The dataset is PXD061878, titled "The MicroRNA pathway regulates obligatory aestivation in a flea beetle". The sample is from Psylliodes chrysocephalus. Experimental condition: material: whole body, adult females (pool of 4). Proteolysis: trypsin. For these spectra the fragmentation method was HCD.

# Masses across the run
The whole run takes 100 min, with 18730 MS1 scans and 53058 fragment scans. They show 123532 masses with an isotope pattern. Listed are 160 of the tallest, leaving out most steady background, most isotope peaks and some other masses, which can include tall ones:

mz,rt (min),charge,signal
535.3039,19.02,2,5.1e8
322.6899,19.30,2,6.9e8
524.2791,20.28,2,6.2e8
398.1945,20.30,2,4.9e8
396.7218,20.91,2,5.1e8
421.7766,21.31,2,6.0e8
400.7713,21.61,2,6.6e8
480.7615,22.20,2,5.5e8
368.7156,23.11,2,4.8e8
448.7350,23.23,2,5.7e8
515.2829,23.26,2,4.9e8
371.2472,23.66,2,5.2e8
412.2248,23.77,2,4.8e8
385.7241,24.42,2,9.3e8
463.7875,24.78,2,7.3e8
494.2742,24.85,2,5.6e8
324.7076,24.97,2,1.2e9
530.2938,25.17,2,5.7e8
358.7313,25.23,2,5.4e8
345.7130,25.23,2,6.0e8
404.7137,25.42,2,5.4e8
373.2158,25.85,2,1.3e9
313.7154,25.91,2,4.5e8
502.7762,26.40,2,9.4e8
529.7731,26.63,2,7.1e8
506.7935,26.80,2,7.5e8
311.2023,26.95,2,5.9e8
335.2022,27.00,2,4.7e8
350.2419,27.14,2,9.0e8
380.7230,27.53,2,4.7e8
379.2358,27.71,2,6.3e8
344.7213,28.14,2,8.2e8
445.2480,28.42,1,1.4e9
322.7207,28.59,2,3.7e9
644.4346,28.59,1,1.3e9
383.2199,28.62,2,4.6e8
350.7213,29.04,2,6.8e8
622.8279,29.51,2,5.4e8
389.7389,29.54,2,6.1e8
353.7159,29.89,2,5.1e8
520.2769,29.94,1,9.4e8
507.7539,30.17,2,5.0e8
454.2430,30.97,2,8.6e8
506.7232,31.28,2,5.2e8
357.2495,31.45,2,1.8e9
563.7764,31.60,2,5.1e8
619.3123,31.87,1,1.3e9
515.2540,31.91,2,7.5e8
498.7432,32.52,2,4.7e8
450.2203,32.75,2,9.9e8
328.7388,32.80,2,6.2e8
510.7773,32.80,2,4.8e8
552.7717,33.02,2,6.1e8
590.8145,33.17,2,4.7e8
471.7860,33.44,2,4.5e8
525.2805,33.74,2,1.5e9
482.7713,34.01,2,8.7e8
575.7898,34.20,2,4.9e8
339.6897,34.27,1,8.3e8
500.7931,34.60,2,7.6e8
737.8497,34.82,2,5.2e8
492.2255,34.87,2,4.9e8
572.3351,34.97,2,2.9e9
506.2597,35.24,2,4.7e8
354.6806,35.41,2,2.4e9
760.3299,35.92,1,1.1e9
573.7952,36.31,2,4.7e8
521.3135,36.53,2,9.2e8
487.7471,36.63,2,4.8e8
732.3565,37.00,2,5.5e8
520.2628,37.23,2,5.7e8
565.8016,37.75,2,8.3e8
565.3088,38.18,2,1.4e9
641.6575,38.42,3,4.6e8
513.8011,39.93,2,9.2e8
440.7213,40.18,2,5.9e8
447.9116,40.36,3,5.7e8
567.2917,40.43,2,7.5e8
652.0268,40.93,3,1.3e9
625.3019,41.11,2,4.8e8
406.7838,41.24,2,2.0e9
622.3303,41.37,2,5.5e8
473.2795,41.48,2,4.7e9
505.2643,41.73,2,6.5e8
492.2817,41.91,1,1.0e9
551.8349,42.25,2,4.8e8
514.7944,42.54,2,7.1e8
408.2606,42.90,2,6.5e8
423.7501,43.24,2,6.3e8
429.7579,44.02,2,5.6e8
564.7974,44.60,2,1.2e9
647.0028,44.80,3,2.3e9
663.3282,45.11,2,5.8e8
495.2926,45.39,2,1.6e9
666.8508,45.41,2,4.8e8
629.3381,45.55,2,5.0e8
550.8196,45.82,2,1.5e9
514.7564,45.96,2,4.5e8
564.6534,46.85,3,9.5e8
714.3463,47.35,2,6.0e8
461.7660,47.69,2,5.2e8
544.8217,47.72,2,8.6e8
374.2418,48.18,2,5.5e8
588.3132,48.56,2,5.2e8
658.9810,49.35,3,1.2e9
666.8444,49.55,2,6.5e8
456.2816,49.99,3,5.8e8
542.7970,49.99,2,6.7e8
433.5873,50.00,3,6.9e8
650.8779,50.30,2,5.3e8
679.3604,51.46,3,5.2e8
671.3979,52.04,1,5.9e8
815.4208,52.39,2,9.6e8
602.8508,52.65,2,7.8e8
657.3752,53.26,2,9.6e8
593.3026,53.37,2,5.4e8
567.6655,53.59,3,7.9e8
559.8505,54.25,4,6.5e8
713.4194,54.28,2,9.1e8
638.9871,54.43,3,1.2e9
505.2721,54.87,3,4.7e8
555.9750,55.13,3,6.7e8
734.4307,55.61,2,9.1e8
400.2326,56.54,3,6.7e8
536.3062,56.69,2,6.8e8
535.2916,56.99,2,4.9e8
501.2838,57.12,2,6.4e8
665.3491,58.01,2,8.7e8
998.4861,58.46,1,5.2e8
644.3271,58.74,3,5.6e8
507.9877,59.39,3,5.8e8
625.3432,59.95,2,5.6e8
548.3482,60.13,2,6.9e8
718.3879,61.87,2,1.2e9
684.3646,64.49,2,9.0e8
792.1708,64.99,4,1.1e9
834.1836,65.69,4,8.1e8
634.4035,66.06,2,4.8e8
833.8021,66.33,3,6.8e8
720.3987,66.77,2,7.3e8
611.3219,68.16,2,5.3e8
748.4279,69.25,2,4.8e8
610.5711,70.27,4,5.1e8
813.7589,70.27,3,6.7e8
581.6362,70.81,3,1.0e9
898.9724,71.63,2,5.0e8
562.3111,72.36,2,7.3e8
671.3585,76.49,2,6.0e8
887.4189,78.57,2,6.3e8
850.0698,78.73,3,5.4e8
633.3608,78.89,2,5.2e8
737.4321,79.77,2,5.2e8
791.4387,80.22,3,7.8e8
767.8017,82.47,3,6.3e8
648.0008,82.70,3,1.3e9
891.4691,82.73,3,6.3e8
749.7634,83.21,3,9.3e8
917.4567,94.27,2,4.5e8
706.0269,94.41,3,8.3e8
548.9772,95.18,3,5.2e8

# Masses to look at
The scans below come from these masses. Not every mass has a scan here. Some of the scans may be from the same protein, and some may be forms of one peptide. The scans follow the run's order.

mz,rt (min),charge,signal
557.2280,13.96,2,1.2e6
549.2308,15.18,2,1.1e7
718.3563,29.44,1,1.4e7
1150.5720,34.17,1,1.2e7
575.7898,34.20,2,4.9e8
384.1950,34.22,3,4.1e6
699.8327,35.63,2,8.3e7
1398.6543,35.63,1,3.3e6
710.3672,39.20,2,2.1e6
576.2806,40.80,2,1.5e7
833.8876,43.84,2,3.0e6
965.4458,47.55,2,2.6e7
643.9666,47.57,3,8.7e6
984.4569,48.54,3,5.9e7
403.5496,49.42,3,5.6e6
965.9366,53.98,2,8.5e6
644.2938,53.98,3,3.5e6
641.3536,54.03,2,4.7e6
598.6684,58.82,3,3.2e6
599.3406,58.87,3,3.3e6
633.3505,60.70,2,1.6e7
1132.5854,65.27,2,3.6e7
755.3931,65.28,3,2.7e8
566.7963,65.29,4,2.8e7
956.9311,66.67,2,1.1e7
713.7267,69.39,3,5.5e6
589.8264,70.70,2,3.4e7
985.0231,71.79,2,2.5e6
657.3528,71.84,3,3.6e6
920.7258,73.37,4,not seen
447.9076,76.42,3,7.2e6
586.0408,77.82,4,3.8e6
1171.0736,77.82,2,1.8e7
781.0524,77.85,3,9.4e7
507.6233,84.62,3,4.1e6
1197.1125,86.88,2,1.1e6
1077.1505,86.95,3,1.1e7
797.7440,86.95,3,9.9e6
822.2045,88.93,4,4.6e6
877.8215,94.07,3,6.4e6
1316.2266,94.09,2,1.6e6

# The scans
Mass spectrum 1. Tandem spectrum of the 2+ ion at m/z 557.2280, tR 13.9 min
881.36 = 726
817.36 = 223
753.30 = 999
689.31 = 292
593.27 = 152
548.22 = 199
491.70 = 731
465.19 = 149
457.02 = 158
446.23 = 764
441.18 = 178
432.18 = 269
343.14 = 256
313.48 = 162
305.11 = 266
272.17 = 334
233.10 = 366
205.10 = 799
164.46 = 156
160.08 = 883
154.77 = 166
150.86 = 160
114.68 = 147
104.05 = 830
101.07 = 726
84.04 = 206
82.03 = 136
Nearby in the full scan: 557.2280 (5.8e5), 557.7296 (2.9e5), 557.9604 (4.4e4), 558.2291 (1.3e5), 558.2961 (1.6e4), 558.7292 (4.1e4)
Peak assignments: y6+ (753.30), imm. M (104.05), a2+ (205.10), y4+ (446.23), y8++ (491.70), y7+ (881.36), imm. Q (101.07), b2+ (233.10), y2+ (272.17), y6-CH4SO+ (689.31), y7-H2O++ (432.18), b3-H2O+ (343.14), y7-CH4SO+ (817.36), imm. Q-NH3 (84.04), p-H2O++ (548.22), y7++ (441.18), y5+ (593.27)
Proposed peptide: MTQC[Carbamidomethyl]M[Oxidation]SSPR
Conf.: 0.99

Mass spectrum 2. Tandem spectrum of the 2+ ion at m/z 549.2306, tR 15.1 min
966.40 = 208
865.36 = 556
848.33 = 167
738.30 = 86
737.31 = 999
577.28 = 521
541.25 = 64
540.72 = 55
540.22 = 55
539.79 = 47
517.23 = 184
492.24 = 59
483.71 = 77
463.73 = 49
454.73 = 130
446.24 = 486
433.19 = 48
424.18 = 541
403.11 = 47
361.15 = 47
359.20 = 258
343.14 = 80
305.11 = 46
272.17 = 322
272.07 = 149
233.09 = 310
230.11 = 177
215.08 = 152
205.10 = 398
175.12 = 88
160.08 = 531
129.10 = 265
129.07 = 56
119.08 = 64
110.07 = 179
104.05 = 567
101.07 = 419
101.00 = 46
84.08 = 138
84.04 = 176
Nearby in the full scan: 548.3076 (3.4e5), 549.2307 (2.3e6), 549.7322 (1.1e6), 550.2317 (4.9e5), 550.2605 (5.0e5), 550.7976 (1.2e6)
Against scan 1, the neutral mass is about 15.99 Da lighter. The peaks in common include scan 1's b2+, y2+ and y4+. Moved by the same mass, divided by the ion's charge: that scan's y5+ to 577.28, y6+ to 737.31, y7+ to 865.36, y7++ to 433.19, y8++ to 483.71.
Peak assignments: y6+ (737.31), imm. M (104.05), y7+ (865.36), y7-H2O++ (424.18), y5+ (577.28), y4+ (446.24), imm. Q (101.07), a2+ (205.10), y2+ (272.17), b2+ (233.09), y3+ (359.20), y8+ (966.40), internal TQ (230.11), imm. Q-NH3 (84.04), y7-NH3+ (848.33), b2-H2O+ (215.08), y1+ (175.12), b3-H2O+ (343.14), y8++ (483.71), p-NH3++ (540.72), p-H2O++ (540.22), y7++ (433.19), b3+ (361.15)
Proposed peptide: MTQC[Carbamidomethyl]MSSPR
Conf.: 0.99

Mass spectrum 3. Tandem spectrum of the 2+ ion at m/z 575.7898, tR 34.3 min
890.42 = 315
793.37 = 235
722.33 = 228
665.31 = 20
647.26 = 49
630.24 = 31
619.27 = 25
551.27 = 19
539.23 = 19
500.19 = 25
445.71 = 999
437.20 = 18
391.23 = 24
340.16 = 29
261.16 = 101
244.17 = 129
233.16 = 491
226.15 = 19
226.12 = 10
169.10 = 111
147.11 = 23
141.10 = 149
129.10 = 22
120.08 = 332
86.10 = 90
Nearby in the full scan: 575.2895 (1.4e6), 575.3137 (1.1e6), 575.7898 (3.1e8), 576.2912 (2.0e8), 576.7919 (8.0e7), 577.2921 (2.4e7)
Peak assignments: y8++ (445.71), a2+ (233.16), imm. F (120.08), y8+ (890.42), y7+ (793.37), y6+ (722.33), internal PA-CO (141.10), y2+ (244.17), internal PA (169.10), b2+ (261.16), imm. L/I (86.10), internal PAGNC[Carbamidomethyl]F (647.26), internal PAGN (340.16), internal PAGNC[Carbamidomethyl] (500.19), y3+ (391.23), y1+ (147.11), y1-H2O+ (129.10), y5+ (665.31), y2-H2O+ (226.15), y4+ (551.27), y8-NH3++ (437.20), internal PAG (226.12)
Proposed peptide: FLPAGNC[Carbamidomethyl]FPK
Conf.: 0.99

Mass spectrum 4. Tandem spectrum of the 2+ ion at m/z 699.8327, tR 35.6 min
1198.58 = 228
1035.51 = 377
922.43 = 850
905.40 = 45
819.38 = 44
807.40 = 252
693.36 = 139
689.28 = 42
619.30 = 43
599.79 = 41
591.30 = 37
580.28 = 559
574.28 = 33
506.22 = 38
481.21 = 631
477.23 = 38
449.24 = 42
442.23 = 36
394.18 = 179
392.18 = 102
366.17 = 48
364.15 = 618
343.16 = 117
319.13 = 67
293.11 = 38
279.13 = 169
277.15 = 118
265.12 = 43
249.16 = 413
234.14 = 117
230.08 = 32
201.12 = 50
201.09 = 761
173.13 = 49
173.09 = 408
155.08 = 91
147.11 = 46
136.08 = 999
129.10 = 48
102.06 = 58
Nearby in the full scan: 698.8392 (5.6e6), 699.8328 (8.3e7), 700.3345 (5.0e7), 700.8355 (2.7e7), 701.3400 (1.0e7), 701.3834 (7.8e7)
Peak assignments: imm. Y (136.08), y8+ (922.43), b2+ (201.09), y4+ (481.21), b3+ (364.15), y5+ (580.28), internal YI-CO (249.16), a2+ (173.09), y9+ (1035.51), y7+ (807.40), y10+ (1198.58), y3+ (394.18), y6+ (693.36), internal YI (277.15), y2+ (234.14), internal IDN (343.16), internal YID (392.18), imm. E (102.06), y1-H2O+ (129.10), y1+ (147.11), y8-NH3+ (905.40), b7+ (819.38), internal EY-CO (265.12), a4+ (449.24), b6-NH3+ (689.28), y10++ (599.79), internal YIDN (506.22), b4+ (477.23), internal EY (293.11), internal DNIV (442.23), internal DN (230.08)
Proposed peptide: AEYIDNIVSC[Carbamidomethyl]SK
Conf.: 0.99

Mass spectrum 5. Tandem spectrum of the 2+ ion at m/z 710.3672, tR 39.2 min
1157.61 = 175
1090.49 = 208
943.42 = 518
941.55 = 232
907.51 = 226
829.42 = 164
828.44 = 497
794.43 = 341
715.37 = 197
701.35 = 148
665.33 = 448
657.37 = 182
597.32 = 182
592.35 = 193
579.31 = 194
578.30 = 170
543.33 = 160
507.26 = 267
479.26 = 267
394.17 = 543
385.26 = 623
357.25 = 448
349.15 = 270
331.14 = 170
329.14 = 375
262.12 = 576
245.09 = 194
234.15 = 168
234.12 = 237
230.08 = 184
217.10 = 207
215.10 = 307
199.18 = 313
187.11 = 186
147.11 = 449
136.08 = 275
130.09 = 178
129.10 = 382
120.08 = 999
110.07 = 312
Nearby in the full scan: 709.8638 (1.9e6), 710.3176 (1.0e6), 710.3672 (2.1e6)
Peak assignments: imm. F (120.08), b2+ (262.12), y1+ (147.11), y3+ (357.25), y1-H2O+ (129.10), y6+ (794.43), imm. H (110.07), imm. Y (136.08), b3+ (349.15), a2+ (234.12), y7+ (907.51), b2-NH3+ (245.09), y9++ (579.31), y5+ (657.37), y1-NH3+ (130.09), y9+ (1157.61), b3-H2O+ (331.14), y4+ (543.33), p-NH3++ (701.35)
Proposed peptide: FNSYLHNWPLK as its M+1 isotope
Conf.: 0.99

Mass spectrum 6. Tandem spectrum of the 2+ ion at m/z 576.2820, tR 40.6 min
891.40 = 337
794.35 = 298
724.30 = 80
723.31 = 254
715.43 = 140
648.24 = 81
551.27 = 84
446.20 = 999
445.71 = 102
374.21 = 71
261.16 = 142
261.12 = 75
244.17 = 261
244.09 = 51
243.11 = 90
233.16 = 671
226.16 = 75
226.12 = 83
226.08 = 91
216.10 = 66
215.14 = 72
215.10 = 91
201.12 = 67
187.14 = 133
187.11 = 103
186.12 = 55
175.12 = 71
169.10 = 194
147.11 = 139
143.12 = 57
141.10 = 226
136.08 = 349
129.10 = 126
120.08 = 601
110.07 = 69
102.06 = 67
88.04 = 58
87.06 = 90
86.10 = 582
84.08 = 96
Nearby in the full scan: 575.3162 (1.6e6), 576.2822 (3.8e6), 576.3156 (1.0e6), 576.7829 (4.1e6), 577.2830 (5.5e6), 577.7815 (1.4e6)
Against scan 3, this peptide measures about 0.98 Da heavier. The peaks in common include scan 3's b2+, y1+, y2+ and y4+. Moved by the same mass, divided by the ion's charge: that scan's y6+ to 723.31, y7+ to 794.35, y8+ to 891.40, y8++ to 446.20.
Peak assignments: y8++ (446.20), a2+ (233.16), imm. F (120.08), imm. L/I (86.10), y8+ (891.40), y7+ (794.35), y2+ (244.17), y6+ (723.31), internal PA-CO (141.10), internal PA (169.10), b2+ (261.16), y1+ (147.11), y1-H2O+ (129.10), imm. K-NH3 (84.08), y4+ (551.27), internal PAG (226.12), internal PAGN[Deamidated]C[Carbamidomethyl]F (648.24), y2-H2O+ (226.16), y3-NH3+ (374.21), internal AGN[Deamidated] (244.09)
Proposed peptide: FLPAGN[Deamidated]C[Carbamidomethyl]FPK
Conf.: 0.95

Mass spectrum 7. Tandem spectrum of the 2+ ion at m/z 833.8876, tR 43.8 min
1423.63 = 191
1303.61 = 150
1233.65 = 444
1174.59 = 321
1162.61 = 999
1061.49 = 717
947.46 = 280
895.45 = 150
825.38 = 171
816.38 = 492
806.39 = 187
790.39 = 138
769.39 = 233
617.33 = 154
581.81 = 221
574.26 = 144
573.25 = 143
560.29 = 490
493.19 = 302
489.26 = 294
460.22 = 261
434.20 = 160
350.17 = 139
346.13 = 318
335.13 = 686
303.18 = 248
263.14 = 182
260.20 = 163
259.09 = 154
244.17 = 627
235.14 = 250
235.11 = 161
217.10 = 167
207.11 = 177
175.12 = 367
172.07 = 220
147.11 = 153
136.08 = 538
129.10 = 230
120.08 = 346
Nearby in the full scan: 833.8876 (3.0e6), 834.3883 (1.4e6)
Peak assignments: y8+ (1061.49), y6-NH3+ (816.38), y4+ (560.29), y1+ (175.12), imm. F (120.08), y9+ (1174.59), b4+ (493.19), y3+ (489.26), y7+ (947.46), y2+ (303.18), a2+ (207.11), p-NH3++ (825.38), b2-H2O+ (217.10), b2+ (235.11), y10+ (1303.61)
Proposed peptide: FSEEINNC[Carbamidomethyl]IAWQR
Conf.: 0.99

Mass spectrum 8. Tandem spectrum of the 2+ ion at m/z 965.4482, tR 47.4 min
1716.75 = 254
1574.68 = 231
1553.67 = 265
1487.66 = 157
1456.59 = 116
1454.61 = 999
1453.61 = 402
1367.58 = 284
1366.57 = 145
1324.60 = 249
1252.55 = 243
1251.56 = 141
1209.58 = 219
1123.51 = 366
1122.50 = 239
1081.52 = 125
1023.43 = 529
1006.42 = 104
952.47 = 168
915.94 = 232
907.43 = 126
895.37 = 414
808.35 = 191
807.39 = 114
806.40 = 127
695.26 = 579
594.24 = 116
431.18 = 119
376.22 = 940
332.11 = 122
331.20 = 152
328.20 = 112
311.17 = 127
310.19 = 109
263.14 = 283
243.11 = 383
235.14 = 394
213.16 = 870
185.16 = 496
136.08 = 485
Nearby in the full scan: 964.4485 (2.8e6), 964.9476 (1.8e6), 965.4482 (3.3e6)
Peak assignments: imm. Y (136.08), b3+ (243.11), y12+ (1324.60), y11+ (1209.58), y8+ (952.47), y13+ (1487.66), y9+ (1081.52)
Proposed peptide: ANGLSYDGAESLQNTFDK
Conf.: 0.90

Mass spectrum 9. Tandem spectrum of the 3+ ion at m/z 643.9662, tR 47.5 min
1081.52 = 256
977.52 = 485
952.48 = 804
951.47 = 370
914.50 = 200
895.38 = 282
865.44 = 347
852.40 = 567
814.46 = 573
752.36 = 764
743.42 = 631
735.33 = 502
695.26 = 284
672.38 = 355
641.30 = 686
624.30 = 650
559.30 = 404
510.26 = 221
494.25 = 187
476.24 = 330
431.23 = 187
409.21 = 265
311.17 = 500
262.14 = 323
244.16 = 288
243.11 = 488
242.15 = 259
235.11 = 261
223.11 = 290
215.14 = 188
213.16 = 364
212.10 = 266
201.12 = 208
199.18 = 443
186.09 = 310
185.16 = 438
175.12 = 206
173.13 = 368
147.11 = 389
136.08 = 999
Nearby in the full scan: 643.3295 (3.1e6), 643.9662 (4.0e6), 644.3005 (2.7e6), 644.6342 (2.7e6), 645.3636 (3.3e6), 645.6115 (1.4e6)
The same neutral mass as scan 8, at another charge and at about the same time. Shared peaks include scan 8's b3+, y8+ and y9+.
Peak assignments: imm. Y (136.08), y8+ (952.48), y6+ (752.36), y5+ (624.30), y6-NH3+ (735.33), b3+ (243.11), y1+ (147.11), y7+ (865.44), y2+ (262.14), b2+ (186.09), y3+ (409.21), y9+ (1081.52), y4+ (510.26)
Proposed peptide: ANGLSYDGAESLQNTFDK
Conf.: 0.99
Probable co-eluting peptide: HIENFPNVYAALQQQR (3+), giving y1+ (175.12), y3+ (431.23), y4+ (559.30), b5+ (641.30), y5+ (672.38), y6+ (743.42), y7+ (814.46), b7+ (852.40), b8+ (951.47), y8+ (977.52)

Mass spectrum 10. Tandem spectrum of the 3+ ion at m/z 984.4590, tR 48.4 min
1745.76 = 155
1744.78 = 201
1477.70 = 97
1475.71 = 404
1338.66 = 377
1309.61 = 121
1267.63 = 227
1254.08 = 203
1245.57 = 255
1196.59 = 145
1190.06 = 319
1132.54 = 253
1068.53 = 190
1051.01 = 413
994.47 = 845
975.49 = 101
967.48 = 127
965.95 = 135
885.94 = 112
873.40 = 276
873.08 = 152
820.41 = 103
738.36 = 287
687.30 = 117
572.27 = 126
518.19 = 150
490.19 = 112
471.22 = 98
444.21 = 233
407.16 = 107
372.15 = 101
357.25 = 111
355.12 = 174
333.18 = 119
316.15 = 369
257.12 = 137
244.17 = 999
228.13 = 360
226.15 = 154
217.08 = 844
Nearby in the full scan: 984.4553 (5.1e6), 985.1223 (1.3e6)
Peak assignments: y2+ (244.17), y18++ (994.47), b2+ (217.08), y19++ (1051.01), y12+ (1338.66), b3+ (316.15), internal VQ (228.13), y21++ (1190.06), y22-NH3++ (1245.57), y20++ (1132.54), b4+ (444.21), y11+ (1267.63), y22++ (1254.08), y9+ (1068.53), y2-H2O+ (226.15), y10+ (1196.59), internal QQ (257.12), y17++ (965.95), y8+ (967.48), b5+ (572.27), y23-NH3++ (1309.61), b6+ (687.30), y16++ (885.94), y3+ (357.25), internal QDY (407.16), y15++ (820.41), internal QQD (372.15), internal VQQD (471.22)
Proposed peptide: SEVQQDYIGC[Carbamidomethyl]MTTVAAQTHDTQEIPK as its M+1 isotope
Conf.: 0.99

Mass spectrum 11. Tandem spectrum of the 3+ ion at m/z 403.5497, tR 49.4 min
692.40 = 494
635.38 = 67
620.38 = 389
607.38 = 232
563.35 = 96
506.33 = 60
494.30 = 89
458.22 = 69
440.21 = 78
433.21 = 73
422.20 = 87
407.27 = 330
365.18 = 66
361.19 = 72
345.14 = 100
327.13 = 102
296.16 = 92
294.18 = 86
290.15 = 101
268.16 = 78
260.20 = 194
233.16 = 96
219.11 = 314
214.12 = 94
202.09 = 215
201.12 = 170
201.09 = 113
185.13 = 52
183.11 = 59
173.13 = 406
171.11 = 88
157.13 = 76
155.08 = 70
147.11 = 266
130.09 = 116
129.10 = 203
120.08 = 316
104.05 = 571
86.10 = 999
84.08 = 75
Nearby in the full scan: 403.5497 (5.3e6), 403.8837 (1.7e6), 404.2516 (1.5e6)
Peak assignments: imm. L/I (86.10), imm. M (104.05), internal IS-CO (173.13), y6+ (620.38), y3+ (407.27), imm. F (120.08), y1+ (147.11), y1-H2O+ (129.10), y2+ (260.20), internal IS (201.12), y1-NH3+ (130.09), b2+ (201.09), y5+ (563.35), internal GGV (214.12), b3-H2O+ (296.16), b5-H2O+ (440.21), internal AI-CO (157.13), imm. K-NH3 (84.08), internal GGVF (361.19), b5+ (458.22), y4+ (506.33), internal IS-H2O (183.11), internal AI (185.13)
Proposed peptide: EAISGMGGVFLK
Conf.: 0.99

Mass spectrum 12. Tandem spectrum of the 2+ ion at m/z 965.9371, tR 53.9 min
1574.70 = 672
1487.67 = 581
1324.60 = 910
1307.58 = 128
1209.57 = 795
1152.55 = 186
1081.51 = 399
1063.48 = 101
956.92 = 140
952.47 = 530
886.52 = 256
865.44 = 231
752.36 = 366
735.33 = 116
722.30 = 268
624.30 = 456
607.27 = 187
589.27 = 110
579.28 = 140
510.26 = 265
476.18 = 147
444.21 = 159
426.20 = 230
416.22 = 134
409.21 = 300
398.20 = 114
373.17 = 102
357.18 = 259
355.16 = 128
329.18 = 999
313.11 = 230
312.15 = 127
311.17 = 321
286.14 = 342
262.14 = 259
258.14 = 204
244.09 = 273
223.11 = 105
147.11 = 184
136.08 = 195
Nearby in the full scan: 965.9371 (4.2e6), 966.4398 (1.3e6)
Compared with scan 8, this peptide measures about 0.98 Da heavier. The peaks in common include that scan's y8+, y9+, y11+, y12+ and y13+. Shifted by that mass: scan 8's b3+ to 244.09.
Peak assignments: a4+ (329.18), y12+ (1324.60), y11+ (1209.57), y14+ (1574.70), y13+ (1487.67), y8+ (952.47), y5+ (624.30), y9+ (1081.51), y6+ (752.36), internal N[Deamidated]GL (286.14), y3+ (409.21), b3+ (244.09), b7+ (722.30), y4+ (510.26), y2+ (262.14), b4+ (357.18), y7+ (865.44), b5-H2O+ (426.20), internal GLS (258.14), imm. Y (136.08), b6+ (607.27), y10+ (1152.55), y1+ (147.11), b5+ (444.21), a6+ (579.28), p-H2O++ (956.92), a5+ (416.22), b13+ (1307.58), y6-NH3+ (735.33), b6-H2O+ (589.27), internal N[Deamidated]GLS (373.17)
Proposed peptide: AN[Deamidated]GLSYDGAESLQNTFDK
Conf.: 0.98

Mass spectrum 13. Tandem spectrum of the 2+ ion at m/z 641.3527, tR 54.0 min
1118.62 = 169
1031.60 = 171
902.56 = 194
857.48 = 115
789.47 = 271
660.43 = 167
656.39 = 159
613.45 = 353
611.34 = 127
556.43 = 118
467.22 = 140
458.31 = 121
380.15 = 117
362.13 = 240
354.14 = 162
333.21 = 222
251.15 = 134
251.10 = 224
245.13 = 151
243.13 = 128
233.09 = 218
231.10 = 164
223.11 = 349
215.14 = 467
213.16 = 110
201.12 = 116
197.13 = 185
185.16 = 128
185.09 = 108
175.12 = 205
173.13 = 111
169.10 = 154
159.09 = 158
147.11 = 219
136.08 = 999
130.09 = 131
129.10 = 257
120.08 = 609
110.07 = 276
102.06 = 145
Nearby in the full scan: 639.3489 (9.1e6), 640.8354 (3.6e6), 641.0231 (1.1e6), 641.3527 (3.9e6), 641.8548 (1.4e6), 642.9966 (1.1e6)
Peak assignments: imm. Y (136.08), internal TL (215.14), a2+ (223.11), y7+ (789.47), y1-H2O+ (129.10), b3-H2O+ (362.13), b2+ (251.10), y3+ (333.21), y1+ (147.11), b2-H2O+ (233.09), y8+ (902.56), internal TL-H2O (197.13), y9+ (1031.60), y10+ (1118.62), y6+ (660.43), internal ET (231.10), imm. E (102.06), y1-NH3+ (130.09), internal EL (243.13), b3+ (380.15), internal IS (201.12), internal IS-CO (173.13)
Proposed peptide: YSELETLISVK
Conf.: 0.99

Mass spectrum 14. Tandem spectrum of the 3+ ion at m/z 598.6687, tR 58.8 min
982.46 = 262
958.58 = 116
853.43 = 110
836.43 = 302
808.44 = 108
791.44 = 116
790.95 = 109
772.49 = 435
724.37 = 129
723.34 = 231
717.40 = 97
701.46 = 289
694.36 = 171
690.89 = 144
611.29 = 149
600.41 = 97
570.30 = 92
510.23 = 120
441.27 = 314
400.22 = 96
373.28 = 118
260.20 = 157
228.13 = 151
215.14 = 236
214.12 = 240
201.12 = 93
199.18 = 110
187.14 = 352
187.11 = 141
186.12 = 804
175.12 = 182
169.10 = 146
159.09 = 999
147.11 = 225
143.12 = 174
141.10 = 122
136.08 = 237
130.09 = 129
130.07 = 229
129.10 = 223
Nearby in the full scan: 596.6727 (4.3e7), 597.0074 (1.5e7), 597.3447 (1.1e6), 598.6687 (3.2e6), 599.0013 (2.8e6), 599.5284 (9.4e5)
Peak assignments: imm. W (159.09), a2+ (186.12), y7+ (772.49), y3++ (187.14), b8+ (836.43), y6+ (701.46), b2+ (214.12), b7+ (723.34), y1+ (147.11), y1-H2O+ (129.10), y2+ (260.20), internal NI (228.13), y12++ (690.89), y1-NH3+ (130.09), y3+ (373.28), y8+ (958.58), y14++ (790.95), a8+ (808.44), y5+ (600.41), internal ATNI (400.22), internal LS (201.12)
Proposed peptide: NVLSHGDIWATNILLK
Conf.: 0.99

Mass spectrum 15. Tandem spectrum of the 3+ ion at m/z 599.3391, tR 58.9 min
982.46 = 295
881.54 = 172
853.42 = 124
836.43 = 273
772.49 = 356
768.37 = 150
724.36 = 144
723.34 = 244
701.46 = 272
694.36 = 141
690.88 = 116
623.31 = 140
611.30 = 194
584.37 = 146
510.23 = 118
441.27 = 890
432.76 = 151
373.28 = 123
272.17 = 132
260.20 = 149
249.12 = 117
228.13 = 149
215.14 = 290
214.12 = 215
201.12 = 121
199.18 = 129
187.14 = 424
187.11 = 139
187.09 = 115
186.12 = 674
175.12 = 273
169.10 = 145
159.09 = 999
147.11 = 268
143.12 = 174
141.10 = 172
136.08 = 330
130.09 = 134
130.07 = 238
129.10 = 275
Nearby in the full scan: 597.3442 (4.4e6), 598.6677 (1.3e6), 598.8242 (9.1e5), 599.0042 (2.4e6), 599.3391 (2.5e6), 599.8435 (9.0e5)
Peak assignments: imm. W (159.09), a2+ (186.12), y3++ (187.14), y7+ (772.49), y1-H2O+ (129.10), b8+ (836.43), y6+ (701.46), y1+ (147.11), b7+ (723.34), b2+ (214.12), internal NI (228.13), y2+ (260.20), y1-NH3+ (130.09), y3+ (373.28), internal LS (201.12), y12++ (690.88)
Proposed peptide: NVLSHGDIWATNILLK as its M+2 isotope
Conf.: 0.99

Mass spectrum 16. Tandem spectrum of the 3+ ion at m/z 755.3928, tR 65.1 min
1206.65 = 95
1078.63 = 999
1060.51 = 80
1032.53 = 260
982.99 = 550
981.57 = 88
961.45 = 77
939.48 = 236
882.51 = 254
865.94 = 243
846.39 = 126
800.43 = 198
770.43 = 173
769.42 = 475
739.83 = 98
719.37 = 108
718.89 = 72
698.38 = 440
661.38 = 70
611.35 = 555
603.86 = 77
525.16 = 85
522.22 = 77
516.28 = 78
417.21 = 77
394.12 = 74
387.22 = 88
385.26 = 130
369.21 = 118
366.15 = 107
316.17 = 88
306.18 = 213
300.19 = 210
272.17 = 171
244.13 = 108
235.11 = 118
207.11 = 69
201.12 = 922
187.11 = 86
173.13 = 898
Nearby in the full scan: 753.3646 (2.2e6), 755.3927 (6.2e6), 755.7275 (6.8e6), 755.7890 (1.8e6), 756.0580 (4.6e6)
Peak assignments: y10+ (1078.63), b2+ (201.12), a2+ (173.13), y5+ (611.35), y17++ (982.99), y7+ (769.42), y6+ (698.38), y18++ (1032.53), y8+ (882.51), y15++ (865.94), y16++ (939.48), y5++ (306.18), b3+ (300.19), y14++ (800.43), y2+ (272.17), y3+ (385.26), b4-H2O+ (369.21), internal SF (235.11), internal DK (244.13), internal SFM (366.15), y9+ (981.57), b4+ (387.22), internal VS (187.11), internal MYDD (525.16), b5-H2O+ (516.28), internal YDDK (522.22), y11++ (603.86), internal YDD (394.12), y13++ (718.89), y12++ (661.38), internal SF-CO (207.11)
Proposed peptide: SLVSFMYDDKPVLASPEIPR
Conf.: 0.99

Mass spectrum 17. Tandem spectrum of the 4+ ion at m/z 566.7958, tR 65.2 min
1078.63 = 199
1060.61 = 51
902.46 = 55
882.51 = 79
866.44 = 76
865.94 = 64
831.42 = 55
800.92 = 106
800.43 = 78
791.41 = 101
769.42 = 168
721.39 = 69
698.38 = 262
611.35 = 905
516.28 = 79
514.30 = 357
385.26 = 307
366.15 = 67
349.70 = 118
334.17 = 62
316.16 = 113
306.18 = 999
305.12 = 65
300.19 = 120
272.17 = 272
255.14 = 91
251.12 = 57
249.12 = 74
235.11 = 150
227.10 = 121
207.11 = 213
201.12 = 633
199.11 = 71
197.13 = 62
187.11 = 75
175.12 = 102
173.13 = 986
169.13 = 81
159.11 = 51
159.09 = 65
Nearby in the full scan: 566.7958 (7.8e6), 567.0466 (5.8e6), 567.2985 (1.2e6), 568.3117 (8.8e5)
The same neutral mass as scan 16, at another charge and at about the same time. Recurring here: that scan's y5+, y5++, y6+, y7+, y8+, y10+, y14++ and y15++.
Peak assignments: y5++ (306.18), a2+ (173.13), y5+ (611.35), b2+ (201.12), y4+ (514.30), y3+ (385.26), y2+ (272.17), y6+ (698.38), internal SF-CO (207.11), y10+ (1078.63), y7+ (769.42), internal SF (235.11), internal PE (227.10), b3+ (300.19), y6++ (349.70), internal VSF-H2O (316.16), y1+ (175.12), y14-H2O++ (791.41), y2-NH3+ (255.14), internal PV-CO (169.13), b5-H2O+ (516.28), y8+ (882.51), y14++ (800.43), y15++ iso1 (866.44), internal VS (187.11), internal PE-CO (199.11), internal SFM (366.15), y15++ (865.94), internal PV (197.13), internal VSF (334.17), y10-H2O+ (1060.61), internal VS-CO (159.11)
Proposed peptide: SLVSFMYDDKPVLASPEIPR
Conf.: 0.99

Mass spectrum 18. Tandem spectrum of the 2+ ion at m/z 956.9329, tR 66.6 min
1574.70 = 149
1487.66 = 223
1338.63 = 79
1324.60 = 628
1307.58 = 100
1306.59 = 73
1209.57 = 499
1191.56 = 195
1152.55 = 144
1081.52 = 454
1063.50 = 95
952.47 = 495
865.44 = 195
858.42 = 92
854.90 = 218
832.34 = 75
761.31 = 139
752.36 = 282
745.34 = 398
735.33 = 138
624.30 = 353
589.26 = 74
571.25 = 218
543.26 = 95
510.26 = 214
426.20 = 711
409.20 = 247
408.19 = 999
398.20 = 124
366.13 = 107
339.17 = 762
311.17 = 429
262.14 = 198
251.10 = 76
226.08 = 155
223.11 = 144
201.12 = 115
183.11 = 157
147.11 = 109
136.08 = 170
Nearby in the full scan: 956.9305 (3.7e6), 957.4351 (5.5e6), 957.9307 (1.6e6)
Relative to scan 9, this peptide measures about 17.03 Da lighter. The peaks in common include scan 9's y2+, y3+, y4+, y5+, y6+, y7+, y8+ and y9+. Shifted by that mass: that scan's b3+ to 226.08.
Peak assignments: b5-H2O+ (408.19), b4+ (339.17), b5+ (426.20), y12+ (1324.60), y11+ (1209.57), y8+ (952.47), y9+ (1081.52), a4+ (311.17), y5+ (624.30), y6+ (752.36), y3+ (409.20), y13+ (1487.66), b6-H2O+ (571.25), y4+ (510.26), y2+ (262.14), y7+ (865.44), y11-H2O+ (1191.56), imm. Y (136.08), internal LS-H2O (183.11), b3+ (226.08), y14+ (1574.70), internal SY-CO (223.11), y10+ (1152.55), b8+ (761.31), y6-NH3+ (735.33), a5+ (398.20), internal LS (201.12), y1+ (147.11), internal SYD (366.13), y12-NH3+ (1307.58), y9-H2O+ (1063.50), internal SY (251.10), b9+ (832.34), b6+ (589.26), y12-H2O+ (1306.59)
Proposed peptide: AN[Ammonia-loss]GLSYDGAESLQNTFDK
Conf.: 0.70

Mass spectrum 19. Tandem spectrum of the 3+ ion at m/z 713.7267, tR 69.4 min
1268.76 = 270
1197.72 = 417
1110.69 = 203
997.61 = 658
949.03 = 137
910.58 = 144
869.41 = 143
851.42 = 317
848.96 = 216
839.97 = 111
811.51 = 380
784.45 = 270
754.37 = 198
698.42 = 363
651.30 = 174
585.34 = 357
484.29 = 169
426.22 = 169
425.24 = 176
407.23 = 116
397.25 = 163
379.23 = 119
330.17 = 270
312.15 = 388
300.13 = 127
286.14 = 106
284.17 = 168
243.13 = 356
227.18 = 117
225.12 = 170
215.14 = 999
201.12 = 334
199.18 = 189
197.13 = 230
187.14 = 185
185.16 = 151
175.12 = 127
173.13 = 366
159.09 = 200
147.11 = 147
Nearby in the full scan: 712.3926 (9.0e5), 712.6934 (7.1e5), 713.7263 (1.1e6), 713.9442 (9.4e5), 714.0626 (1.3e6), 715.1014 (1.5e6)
Peak assignments: a2+ (215.14), y9+ (997.61), y11+ (1197.72), b3-H2O+ (312.15), y7+ (811.51), internal LS-CO (173.13), y6+ (698.42), y5+ (585.34), b2+ (243.13), internal LS (201.12), y15++ (784.45), b3+ (330.17), y12+ (1268.76), y16++ (848.96), y10+ (1110.69), internal LL-CO (199.18), b4-H2O+ (425.24), b2-H2O+ (225.12), y4+ (484.29), y2+ (284.17), y3+ (397.25), y1+ (147.11), y8+ (910.58), y18++ (949.03), internal LL (227.18), y16-H2O++ (839.97)
Proposed peptide: ELSLEGNQASISVLLTSLHK
Conf.: 0.99

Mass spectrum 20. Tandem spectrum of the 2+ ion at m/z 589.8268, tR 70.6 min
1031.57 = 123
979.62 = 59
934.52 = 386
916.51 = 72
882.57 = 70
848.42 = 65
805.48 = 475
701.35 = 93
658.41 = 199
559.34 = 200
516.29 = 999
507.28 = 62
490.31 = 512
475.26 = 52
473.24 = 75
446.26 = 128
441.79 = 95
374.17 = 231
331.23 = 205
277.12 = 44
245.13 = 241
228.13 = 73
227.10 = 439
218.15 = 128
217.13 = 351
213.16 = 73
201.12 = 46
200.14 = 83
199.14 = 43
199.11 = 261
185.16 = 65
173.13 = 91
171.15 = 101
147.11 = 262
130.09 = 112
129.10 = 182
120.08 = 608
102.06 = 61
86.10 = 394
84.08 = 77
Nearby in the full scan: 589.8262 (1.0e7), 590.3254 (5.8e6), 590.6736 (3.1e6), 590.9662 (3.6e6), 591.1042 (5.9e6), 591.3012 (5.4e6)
Peak assignments: y9++ (516.29), imm. F (120.08), y7+ (805.48), internal PE (227.10), imm. L/I (86.10), y8+ (934.52), a2+ (217.13), y1+ (147.11), internal PE-CO (199.11), b2+ (245.13), b3+ (374.17), y3+ (331.23), y5+ (559.34), y6+ (658.41), y1-H2O+ (129.10), y2+ (218.15), y4+ (446.26), y9+ (1031.57), y1-NH3+ (130.09), internal PEFVLD (701.35), y2-H2O+ (200.14), imm. K-NH3 (84.08), internal PEFV (473.24), internal VL (213.16), y8-H2O+ (916.51), b7+ (848.42), internal VL-CO (185.16), y9-H2O++ (507.28), imm. E (102.06), internal FVLD (475.26), y2-NH3+ (201.12), internal EF (277.12)
Proposed peptide: FPEFVLDLAK
Conf.: 0.99

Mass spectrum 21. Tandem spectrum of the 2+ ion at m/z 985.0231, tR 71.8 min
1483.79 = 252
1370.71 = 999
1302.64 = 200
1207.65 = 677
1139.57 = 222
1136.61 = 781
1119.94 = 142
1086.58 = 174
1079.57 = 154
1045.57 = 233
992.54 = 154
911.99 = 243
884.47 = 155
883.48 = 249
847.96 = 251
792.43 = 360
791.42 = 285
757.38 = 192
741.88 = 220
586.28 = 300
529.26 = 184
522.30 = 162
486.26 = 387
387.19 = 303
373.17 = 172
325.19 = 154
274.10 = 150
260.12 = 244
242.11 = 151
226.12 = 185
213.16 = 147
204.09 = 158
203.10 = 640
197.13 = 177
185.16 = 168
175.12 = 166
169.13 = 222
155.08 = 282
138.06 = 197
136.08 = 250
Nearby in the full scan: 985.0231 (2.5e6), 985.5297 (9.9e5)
Peak assignments: y13+ (1370.71), y11+ (1136.61), y12+ (1207.65), b5+ (486.26), y7+ (792.43), internal LSDA (387.19), y14+ (1483.79), imm. Y (136.08), a2+ (185.16), y1+ (175.12), y4+ (522.30), y10+ (1079.57), y9+ (992.54), internal SDA (274.10), b2+ (213.16)
Proposed peptide: VLSDAIYAGSSLGNVSFLR
Conf.: 0.99

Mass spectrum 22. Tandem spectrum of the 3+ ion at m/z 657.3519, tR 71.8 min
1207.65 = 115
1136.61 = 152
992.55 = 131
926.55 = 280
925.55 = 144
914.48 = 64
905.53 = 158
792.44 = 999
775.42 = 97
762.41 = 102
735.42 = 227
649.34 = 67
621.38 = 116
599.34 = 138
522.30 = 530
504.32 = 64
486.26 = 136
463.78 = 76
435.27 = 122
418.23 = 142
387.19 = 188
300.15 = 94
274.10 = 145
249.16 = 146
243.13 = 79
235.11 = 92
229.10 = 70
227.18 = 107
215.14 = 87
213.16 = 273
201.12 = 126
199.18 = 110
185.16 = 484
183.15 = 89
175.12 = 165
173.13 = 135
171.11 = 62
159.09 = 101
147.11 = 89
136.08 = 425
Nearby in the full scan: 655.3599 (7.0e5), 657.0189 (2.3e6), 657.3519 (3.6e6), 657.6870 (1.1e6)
Peak assignments: y7+ (792.44), y4+ (522.30), a2+ (185.16), imm. Y (136.08), b2+ (213.16), y6+ (735.42), internal LSDA (387.19), y1+ (175.12), y8+ (905.53), y11+ (1136.61), b6+ (599.34), b5+ (486.26), internal LS-CO (173.13), y9+ (992.55), internal LS (201.12), y3+ (435.27), y12+ (1207.65), b7+ (762.41), y7-NH3+ (775.42), internal DAI (300.15), internal YA (235.11), internal LG (171.11)
Proposed peptide: VLSDAIYAGSSLGNVSFLR as its M+1 isotope
Conf.: 0.99

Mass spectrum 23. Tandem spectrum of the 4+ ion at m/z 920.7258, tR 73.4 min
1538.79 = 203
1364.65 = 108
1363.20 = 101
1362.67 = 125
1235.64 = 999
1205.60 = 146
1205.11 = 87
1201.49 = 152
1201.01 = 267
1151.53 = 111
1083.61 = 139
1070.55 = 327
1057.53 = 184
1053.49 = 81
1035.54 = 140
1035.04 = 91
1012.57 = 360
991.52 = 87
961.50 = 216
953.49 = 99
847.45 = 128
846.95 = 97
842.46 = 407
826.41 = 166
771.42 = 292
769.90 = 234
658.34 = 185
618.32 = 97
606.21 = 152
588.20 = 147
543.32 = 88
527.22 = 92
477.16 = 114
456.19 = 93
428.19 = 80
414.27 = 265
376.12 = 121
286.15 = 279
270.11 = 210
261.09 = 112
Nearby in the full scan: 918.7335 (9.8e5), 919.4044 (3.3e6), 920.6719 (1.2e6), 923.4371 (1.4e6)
Peak assignments: y8+ (842.46), y10+ (1012.57), b20++ (1070.55), b2+ (286.15), y4+ (414.27), y15++ (769.90), b18++ (961.50), internal PGD (270.11), y15+ (1538.79), y6+ (658.34), b23++ iso1 (1205.60), b19++ iso1 (1035.54), y11+ (1083.61), b16++ iso1 (847.45), b16++ (846.95), internal PGDW (456.19), internal PGDWA (527.22), b19++ (1035.04), y5+ (543.32), b23++ (1205.11)
Proposed peptide: VWVSGNKPGHIAFIGETQFAPGDWAGIALDEPIGK as its M+2 isotope
Conf.: 0.90

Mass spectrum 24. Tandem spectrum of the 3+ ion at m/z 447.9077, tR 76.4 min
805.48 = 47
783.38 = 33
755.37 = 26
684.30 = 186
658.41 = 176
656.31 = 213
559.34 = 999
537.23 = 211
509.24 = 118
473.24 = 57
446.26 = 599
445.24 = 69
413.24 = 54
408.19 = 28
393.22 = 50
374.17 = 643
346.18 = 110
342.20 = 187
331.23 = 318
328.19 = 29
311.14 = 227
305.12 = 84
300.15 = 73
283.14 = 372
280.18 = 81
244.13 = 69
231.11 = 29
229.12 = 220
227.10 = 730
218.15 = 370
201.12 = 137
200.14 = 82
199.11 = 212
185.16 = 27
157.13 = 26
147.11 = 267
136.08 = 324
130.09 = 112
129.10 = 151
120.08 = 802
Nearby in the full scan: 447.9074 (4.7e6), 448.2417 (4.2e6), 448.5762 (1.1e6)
Against scan 20, the neutral mass is about 163.06 Da heavier. Shared peaks include that scan's y1+, y2+, y3+, y4+, y5+, y6+ and y7+. Shifted by that mass: scan 20's b2+ to 408.19 (b3+ here), b3+ to 537.23 (b4+ here).
Peak assignments: y5+ (559.34), imm. F (120.08), internal PE (227.10), internal FPE (374.17), y4+ (446.26), a2+ (283.14), y2+ (218.15), imm. Y (136.08), y3+ (331.23), y1+ (147.11), b2+ (311.14), internal LD (229.12), a5+ (656.31), internal PE-CO (199.11), b4+ (537.23), internal LDL (342.20), b5+ (684.30), y6+ (658.41), y1-H2O+ (129.10), y2-NH3+ (201.12), a4+ (509.24), y1-NH3+ (130.09), y2-H2O+ (200.14), y5++ (280.18), internal DLA (300.15), internal PEFV (473.24), internal LDLA (413.24), y7+ (805.48), b6+ (783.38), internal VLD (328.19), b3+ (408.19), a6+ (755.37)
Proposed peptide: YFPEFVLDLAK
Conf.: 0.99

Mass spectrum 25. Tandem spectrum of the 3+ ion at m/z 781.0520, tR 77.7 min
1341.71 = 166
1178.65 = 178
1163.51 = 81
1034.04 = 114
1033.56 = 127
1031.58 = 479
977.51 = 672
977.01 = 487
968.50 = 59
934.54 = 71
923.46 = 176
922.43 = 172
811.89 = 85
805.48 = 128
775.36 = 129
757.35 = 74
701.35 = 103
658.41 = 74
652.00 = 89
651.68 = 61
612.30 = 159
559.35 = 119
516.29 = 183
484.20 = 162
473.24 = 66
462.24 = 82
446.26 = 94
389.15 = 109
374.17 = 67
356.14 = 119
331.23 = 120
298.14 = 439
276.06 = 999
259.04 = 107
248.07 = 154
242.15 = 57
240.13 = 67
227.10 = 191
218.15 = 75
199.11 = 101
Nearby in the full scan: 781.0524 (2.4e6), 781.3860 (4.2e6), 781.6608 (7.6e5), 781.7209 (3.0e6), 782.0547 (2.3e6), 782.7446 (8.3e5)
Relative to scan 24, the neutral mass is about 999.43 Da heavier. The peaks in common include that scan's y2+, y3+, y4+, y5+, y6+ and y7+.
Peak assignments: b2+ (276.06), y16++ iso1 (977.51), y16++ (977.01), y9+ (1031.58), internal PE (227.10), y9++ (516.29), y10+ (1178.65), y11+ (1341.71), internal PEEQ (484.20), internal PEEQK (612.30), a2+ (248.07), internal PEEQKY (775.36), y7+ (805.48), y3+ (331.23), internal PEE (356.14), y5+ (559.35), b3+ (389.15), internal PEFVLD (701.35), internal PE-CO (199.11), y4+ (446.26), y16+++ iso1 (652.00), b9+ (1163.51), y2+ (218.15), y6+ (658.41), internal FPE (374.17), internal PEFV (473.24), y16+++ (651.68), y16-NH3++ (968.50)
Proposed peptide: DC[Carbamidomethyl]LPEEQKYFPEFVLDLAK
Conf.: 0.99

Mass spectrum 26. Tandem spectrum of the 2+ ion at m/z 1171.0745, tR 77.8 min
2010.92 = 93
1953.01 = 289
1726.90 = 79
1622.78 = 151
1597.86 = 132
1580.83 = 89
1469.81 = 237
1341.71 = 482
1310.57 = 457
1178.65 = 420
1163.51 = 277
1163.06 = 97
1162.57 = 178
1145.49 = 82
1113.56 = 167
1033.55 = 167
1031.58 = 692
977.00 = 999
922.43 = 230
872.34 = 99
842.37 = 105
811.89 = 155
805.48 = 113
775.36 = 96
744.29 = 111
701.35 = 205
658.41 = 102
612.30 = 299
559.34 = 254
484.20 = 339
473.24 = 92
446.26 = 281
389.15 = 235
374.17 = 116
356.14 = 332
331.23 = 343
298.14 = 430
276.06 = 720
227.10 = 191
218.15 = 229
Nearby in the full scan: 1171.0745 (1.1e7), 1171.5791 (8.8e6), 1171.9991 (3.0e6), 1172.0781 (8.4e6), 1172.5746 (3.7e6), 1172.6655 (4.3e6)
The same neutral mass as scan 25, at another charge and at about the same time. Recurring here: that scan's y4+, y5+, y6+, y7+, y9+, y10+, y11+ and y16++.
Peak assignments: y16++ (977.00), b2+ (276.06), y9+ (1031.58), y11+ (1341.71), b10+ (1310.57), y10+ (1178.65), y3+ (331.23), internal PEEQ (484.20), internal PEE (356.14), internal PEEQK (612.30), y16+ (1953.01), y4+ (446.26), b9+ (1163.51), y5+ (559.34), y12+ (1469.81), b3+ (389.15), y2+ (218.15), internal PEFVLD (701.35), internal PE (227.10), p-NH3++ (1162.57), y17++ (1033.55), y18++ (1113.56), y13+ (1597.86), internal FPE (374.17), y7+ (805.48), b6+ (744.29), b13++ (842.37), y6+ (658.41), b7+ (872.34), internal PEEQKY (775.36), b16+ (2010.92), internal PEFV (473.24), y13-NH3+ (1580.83), b9-H2O+ (1145.49), y14+ (1726.90)
Proposed peptide: DC[Carbamidomethyl]LPEEQKYFPEFVLDLAK
Conf.: 0.99

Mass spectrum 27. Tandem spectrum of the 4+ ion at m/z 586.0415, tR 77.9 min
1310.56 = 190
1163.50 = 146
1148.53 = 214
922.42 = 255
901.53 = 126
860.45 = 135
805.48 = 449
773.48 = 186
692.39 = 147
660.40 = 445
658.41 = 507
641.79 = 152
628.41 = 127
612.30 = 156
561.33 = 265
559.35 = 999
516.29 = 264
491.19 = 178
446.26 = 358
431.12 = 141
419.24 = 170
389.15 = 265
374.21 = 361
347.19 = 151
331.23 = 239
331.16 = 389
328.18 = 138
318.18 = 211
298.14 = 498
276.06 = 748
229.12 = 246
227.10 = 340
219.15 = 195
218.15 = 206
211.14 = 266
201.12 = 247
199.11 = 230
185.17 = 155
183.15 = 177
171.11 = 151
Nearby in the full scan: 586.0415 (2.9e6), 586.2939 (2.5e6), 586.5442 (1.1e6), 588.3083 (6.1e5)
The same neutral mass as scan 26, at another charge and at about the same time. Recurring here: scan 26's b9+, b10+, y2+, y3+, y4+, y5+, y6+ and y7+.
Peak assignments: y5+ (559.35), b2+ (276.06), y6+ (658.41), y7+ (805.48), y4+ (446.26), internal PE (227.10), internal LP (211.14), b3+ (389.15), y9++ (516.29), y2-NH3+ (201.12), internal LD (229.12), y3+ (331.23), internal PE-CO (199.11), y2+ (218.15), b10+ (1310.56), internal LP-CO (183.15), b9+ (1163.50), internal VLD (328.18)
Proposed peptide: DC[Carbamidomethyl]LPEEQKYFPEFVLDLAK
Conf.: 0.99

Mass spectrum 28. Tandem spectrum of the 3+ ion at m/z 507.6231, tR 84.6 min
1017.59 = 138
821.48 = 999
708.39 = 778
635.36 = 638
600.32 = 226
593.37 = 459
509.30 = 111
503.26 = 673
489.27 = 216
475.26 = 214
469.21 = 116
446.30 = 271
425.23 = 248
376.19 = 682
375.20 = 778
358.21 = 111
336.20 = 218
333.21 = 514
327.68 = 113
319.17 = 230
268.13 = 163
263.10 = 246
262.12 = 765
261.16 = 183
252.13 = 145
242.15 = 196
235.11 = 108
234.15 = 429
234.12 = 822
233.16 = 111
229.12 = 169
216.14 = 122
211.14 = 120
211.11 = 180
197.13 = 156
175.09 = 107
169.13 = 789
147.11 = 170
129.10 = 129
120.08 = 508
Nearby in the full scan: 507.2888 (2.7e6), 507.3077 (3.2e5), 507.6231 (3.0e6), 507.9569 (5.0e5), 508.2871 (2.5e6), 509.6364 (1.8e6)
Peak assignments: no assignments
Proposed peptide: not identified

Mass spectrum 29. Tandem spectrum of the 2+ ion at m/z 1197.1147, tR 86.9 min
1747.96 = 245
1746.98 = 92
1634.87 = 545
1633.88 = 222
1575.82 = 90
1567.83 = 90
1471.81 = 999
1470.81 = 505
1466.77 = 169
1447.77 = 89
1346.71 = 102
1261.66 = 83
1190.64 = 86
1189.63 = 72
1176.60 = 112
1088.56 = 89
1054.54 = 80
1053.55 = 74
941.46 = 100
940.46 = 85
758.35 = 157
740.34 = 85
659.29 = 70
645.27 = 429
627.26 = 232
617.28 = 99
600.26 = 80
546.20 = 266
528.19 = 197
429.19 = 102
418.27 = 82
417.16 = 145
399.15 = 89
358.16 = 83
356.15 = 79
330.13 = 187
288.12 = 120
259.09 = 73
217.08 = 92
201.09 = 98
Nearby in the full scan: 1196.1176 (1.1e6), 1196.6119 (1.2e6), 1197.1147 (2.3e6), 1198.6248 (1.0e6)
Peak assignments: y14+ iso1 (1471.81), y15+ iso1 (1634.87), y14+ (1470.81), b6+ (645.27), b5+ (546.20), b6-H2O+ (627.26), y15+ (1633.88), b5-H2O+ (528.19), internal EAE (330.13), b7+ (758.35), b4+ (417.16), b3+ (288.12), a6+ (617.28), internal EA (201.09), y16+ (1746.98), b2+ (217.08), b4-H2O+ (399.15), y11+ iso1 (1190.64), b7-H2O+ (740.34), internal EEV (358.16), y4+ (418.27), internal EE (259.09), y11+ (1189.63)
Proposed peptide: SEAEEVIYPLATDAEELIATVK as its M+2 isotope
Conf.: 0.90

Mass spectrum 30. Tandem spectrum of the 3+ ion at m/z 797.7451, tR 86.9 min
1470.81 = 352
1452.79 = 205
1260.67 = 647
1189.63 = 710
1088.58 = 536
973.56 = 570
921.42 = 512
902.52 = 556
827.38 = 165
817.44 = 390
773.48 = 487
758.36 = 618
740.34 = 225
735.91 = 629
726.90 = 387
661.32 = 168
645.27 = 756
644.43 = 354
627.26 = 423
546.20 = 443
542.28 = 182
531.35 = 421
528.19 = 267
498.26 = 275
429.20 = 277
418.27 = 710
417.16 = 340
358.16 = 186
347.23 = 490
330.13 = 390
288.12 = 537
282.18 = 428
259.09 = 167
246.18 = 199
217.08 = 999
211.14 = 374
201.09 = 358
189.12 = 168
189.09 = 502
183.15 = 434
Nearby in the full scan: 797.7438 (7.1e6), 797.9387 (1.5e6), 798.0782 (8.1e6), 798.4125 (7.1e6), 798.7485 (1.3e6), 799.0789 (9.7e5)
Peak assignments: b2+ (217.08), b6+ (645.27), y4+ (418.27), y11+ (1189.63), y12+ (1260.67), y14++ (735.91), b7+ (758.36), y9+ (973.56), y8+ (902.52), b3+ (288.12), y10+ (1088.58), b8+ (921.42), a2+ (189.09), y3+ (347.23), y7+ (773.48), b5+ (546.20), internal PL-CO (183.15), internal PLA (282.18), b6-H2O+ (627.26), y5+ (531.35), internal EAE (330.13), y15++ (817.44), y14-H2O++ (726.90), internal PL (211.14), internal EA (201.09), y6+ (644.43), y14+ (1470.81), b4+ (417.16), internal AEEV (429.20), b5-H2O+ (528.19), b7-H2O+ (740.34), y14-H2O+ (1452.79), y2+ (246.18), internal EEV (358.16), internal EE (259.09)
Proposed peptide: SEAEEVIYPLATDAEELIATVK
Conf.: 0.99

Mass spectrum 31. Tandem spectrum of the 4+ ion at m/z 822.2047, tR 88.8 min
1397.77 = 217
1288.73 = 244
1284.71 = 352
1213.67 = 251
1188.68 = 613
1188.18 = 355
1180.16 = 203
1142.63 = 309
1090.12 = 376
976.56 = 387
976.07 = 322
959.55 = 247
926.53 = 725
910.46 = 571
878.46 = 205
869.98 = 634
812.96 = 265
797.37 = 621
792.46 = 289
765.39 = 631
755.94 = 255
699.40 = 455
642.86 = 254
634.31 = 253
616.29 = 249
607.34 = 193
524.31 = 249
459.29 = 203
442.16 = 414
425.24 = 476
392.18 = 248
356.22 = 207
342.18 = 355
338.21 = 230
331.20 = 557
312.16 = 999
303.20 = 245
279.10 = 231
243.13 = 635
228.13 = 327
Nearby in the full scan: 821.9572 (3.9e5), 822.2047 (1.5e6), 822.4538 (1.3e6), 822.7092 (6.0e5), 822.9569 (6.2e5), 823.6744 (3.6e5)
Peak assignments: internal PVD (312.16), y18++ (926.53), b2+ (243.13), y17++ (869.98), b6+ (797.37), y23++ iso1 (1188.68), b7+ (910.46), y3+ (331.20), internal IPVD (425.24), y14++ (699.40), internal YDY (442.16), y21++ (1090.12), internal INN (342.18), y23++ (1188.18), y13+ (1284.71), internal IN (228.13), y19++ (976.07), y11+ (1142.63), y23+++ (792.46), y16++ (812.96), y15++ (755.94), y13++ (642.86), b5+ (634.31), y12+ (1213.67), b5-H2O+ (616.29), internal PVDIV (524.31), internal IYD (392.18), internal YD (279.10), b3-H2O+ (338.21), b3+ (356.22), y4+ (459.29), y12++ (607.34)
Proposed peptide: ELIYDYIPVDIVINNLLAAGFHAGLTKPSK as its M+1 isotope
Conf.: 0.99

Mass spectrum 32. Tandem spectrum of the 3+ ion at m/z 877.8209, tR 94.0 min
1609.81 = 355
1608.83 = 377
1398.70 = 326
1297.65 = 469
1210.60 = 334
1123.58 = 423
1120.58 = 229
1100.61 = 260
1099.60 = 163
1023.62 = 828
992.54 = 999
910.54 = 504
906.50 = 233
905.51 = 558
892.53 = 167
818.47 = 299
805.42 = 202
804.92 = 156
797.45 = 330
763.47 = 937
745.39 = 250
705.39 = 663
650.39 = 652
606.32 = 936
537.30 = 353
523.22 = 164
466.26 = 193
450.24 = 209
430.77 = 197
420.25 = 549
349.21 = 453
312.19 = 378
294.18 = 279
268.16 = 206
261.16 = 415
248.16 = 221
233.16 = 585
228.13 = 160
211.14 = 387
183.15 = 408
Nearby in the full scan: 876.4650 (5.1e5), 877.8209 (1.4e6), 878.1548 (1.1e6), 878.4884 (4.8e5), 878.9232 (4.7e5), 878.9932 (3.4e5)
Peak assignments: y9+ (992.54), y5+ (606.32), b10+ (1023.62), y6+ (705.39), a2+ (233.16), y8+ (905.51), y4+ (420.25), b9+ (910.54), y12+ (1297.65), y3+ (349.21), y10+ (1123.58), b2+ (261.16), internal LP-CO (183.15), internal LP (211.14), internal LPT (312.19), y15+ (1608.83), internal PTGPLA (537.30), y11+ (1210.60), b8+ (797.45), y13+ (1398.70), y7+ (818.47), internal LPT-H2O (294.18), y2+ (248.16), internal GPL (268.16), y15++ iso1 (805.42), internal PTGPL (466.26), b9-H2O+ (892.53), y15++ (804.92)
Proposed peptide: FLPTGPLALLPLTSSMSSLVWATTK
Conf.: 0.99

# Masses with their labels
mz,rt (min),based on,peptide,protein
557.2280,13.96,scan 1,MTQC[Carbamidomethyl]M[Oxidation]SSPR,Uncharacterized protein (A0A9P0GC37)
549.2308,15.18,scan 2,MTQC[Carbamidomethyl]MSSPR,Uncharacterized protein (A0A9P0GC37)
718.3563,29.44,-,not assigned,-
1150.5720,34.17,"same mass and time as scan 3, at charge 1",FLPAGNC[Carbamidomethyl]FPK,Uncharacterized protein (A0A9P0GC37)
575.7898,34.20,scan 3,FLPAGNC[Carbamidomethyl]FPK,Uncharacterized protein (A0A9P0GC37)
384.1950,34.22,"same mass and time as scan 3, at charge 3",FLPAGNC[Carbamidomethyl]FPK,Uncharacterized protein (A0A9P0GC37)
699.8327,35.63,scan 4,AEYIDNIVSC[Carbamidomethyl]SK,Uncharacterized protein (A0A9P0GC37)
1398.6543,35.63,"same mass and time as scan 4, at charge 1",AEYIDNIVSC[Carbamidomethyl]SK,Uncharacterized protein (A0A9P0GC37)
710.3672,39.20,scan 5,FNSYLHNWPLK as its M+1 isotope,Fatty acyl-CoA reductase (A0A9P0D4R5)
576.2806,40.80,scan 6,FLPAGN[Deamidated]C[Carbamidomethyl]FPK,Uncharacterized protein (A0A9P0GC37)
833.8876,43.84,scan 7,FSEEINNC[Carbamidomethyl]IAWQR,coq6
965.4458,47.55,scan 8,ANGLSYDGAESLQNTFDK,Uncharacterized protein (A0A9P0GC37)
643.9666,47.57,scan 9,ANGLSYDGAESLQNTFDK,Uncharacterized protein (A0A9P0GC37)
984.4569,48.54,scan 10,SEVQQDYIGC[Carbamidomethyl]MTTVAAQTHDTQEIPK as its M+1 isotope,Uncharacterized protein (A0A9P0GC37)
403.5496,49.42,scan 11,EAISGMGGVFLK,Uncharacterized protein (A0A9P0GC37)
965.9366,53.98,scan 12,AN[Deamidated]GLSYDGAESLQNTFDK,Uncharacterized protein (A0A9P0GC37)
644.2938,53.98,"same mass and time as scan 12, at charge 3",AN[Deamidated]GLSYDGAESLQNTFDK,Uncharacterized protein (A0A9P0GC37)
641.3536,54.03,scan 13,YSELETLISVK,CAP-Gly domain-containing protein (A0A9P0CV87)
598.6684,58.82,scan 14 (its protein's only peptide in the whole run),NVLSHGDIWATNILLK,CHK kinase-like domain-containing protein (A0A9P0CIK5) (rests on one peptide)
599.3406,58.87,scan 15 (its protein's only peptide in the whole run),NVLSHGDIWATNILLK as its M+2 isotope,CHK kinase-like domain-containing protein (A0A9P0CIK5) (rests on one peptide)
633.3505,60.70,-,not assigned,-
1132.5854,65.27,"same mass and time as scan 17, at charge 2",SLVSFMYDDKPVLASPEIPR,Uncharacterized protein (A0A9P0GC37)
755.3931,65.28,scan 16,SLVSFMYDDKPVLASPEIPR,Uncharacterized protein (A0A9P0GC37)
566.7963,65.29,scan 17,SLVSFMYDDKPVLASPEIPR,Uncharacterized protein (A0A9P0GC37)
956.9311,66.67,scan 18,AN[Ammonia-loss]GLSYDGAESLQNTFDK (uncertain),"Uncharacterized protein (A0A9P0GC37), if the peptide is right"
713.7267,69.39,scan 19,ELSLEGNQASISVLLTSLHK,CAP-Gly domain-containing protein (A0A9P0CV87)
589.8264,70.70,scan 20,FPEFVLDLAK,Uncharacterized protein (A0A9P0GC37)
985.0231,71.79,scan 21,VLSDAIYAGSSLGNVSFLR,coq6
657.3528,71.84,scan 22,VLSDAIYAGSSLGNVSFLR as its M+1 isotope,coq6
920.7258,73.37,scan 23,VWVSGNKPGHIAFIGETQFAPGDWAGIALDEPIGK as its M+2 isotope,CAP-Gly domain-containing protein (A0A9P0CV87)
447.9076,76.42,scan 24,YFPEFVLDLAK,Uncharacterized protein (A0A9P0GC37)
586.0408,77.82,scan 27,DC[Carbamidomethyl]LPEEQKYFPEFVLDLAK,Uncharacterized protein (A0A9P0GC37)
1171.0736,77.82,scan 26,DC[Carbamidomethyl]LPEEQKYFPEFVLDLAK,Uncharacterized protein (A0A9P0GC37)
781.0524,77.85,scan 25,DC[Carbamidomethyl]LPEEQKYFPEFVLDLAK,Uncharacterized protein (A0A9P0GC37)
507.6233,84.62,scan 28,not assigned,-
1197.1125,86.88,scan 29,SEAEEVIYPLATDAEELIATVK as its M+2 isotope,Fatty acyl-CoA reductase (A0A9P0D4R5)
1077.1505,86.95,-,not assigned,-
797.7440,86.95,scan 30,SEAEEVIYPLATDAEELIATVK,Fatty acyl-CoA reductase (A0A9P0D4R5)
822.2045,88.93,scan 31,ELIYDYIPVDIVINNLLAAGFHAGLTKPSK as its M+1 isotope,Fatty acyl-CoA reductase (A0A9P0D4R5)
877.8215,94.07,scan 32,FLPTGPLALLPLTSSMSSLVWATTK,coq6
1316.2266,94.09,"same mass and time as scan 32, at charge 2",FLPTGPLALLPLTSSMSSLVWATTK,coq6

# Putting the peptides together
- Scans 1, 2, 3, 4, 6, 8, 9, 10, 11, 12, 16, 17, 20, 24, 25, 26 and 27: 10 peptides of Uncharacterized protein (PSYICH_LOCUS6820, A0A9P0GC37). These scans cover residues 33-44, 56-82, 89-100, 108-146, 154-179 and 188-197 of its 229 residues. Scan 18 may belong here too.
- Scans 5, 29, 30 and 31: 3 peptides of Fatty acyl-CoA reductase (PSYICH_LOCUS10074, A0A9P0D4R5). These scans cover residues 166-187, 275-304 and 327-337 of its 512 residues.
- Scans 7, 21, 22 and 32: 3 peptides of Ubiquinone biosynthesis monooxygenase COQ6, mitochondrial (coq6, A0A9P0D5J3). These scans cover residues 235-272 and 387-405 of its 463 residues.
- Scans 13, 19 and 23: 3 peptides of CAP-Gly domain-containing protein (PSYICH_LOCUS9018, A0A9P0CV87). These scans cover residues 99-133, 514-533 and 574-584 of its 1689 residues.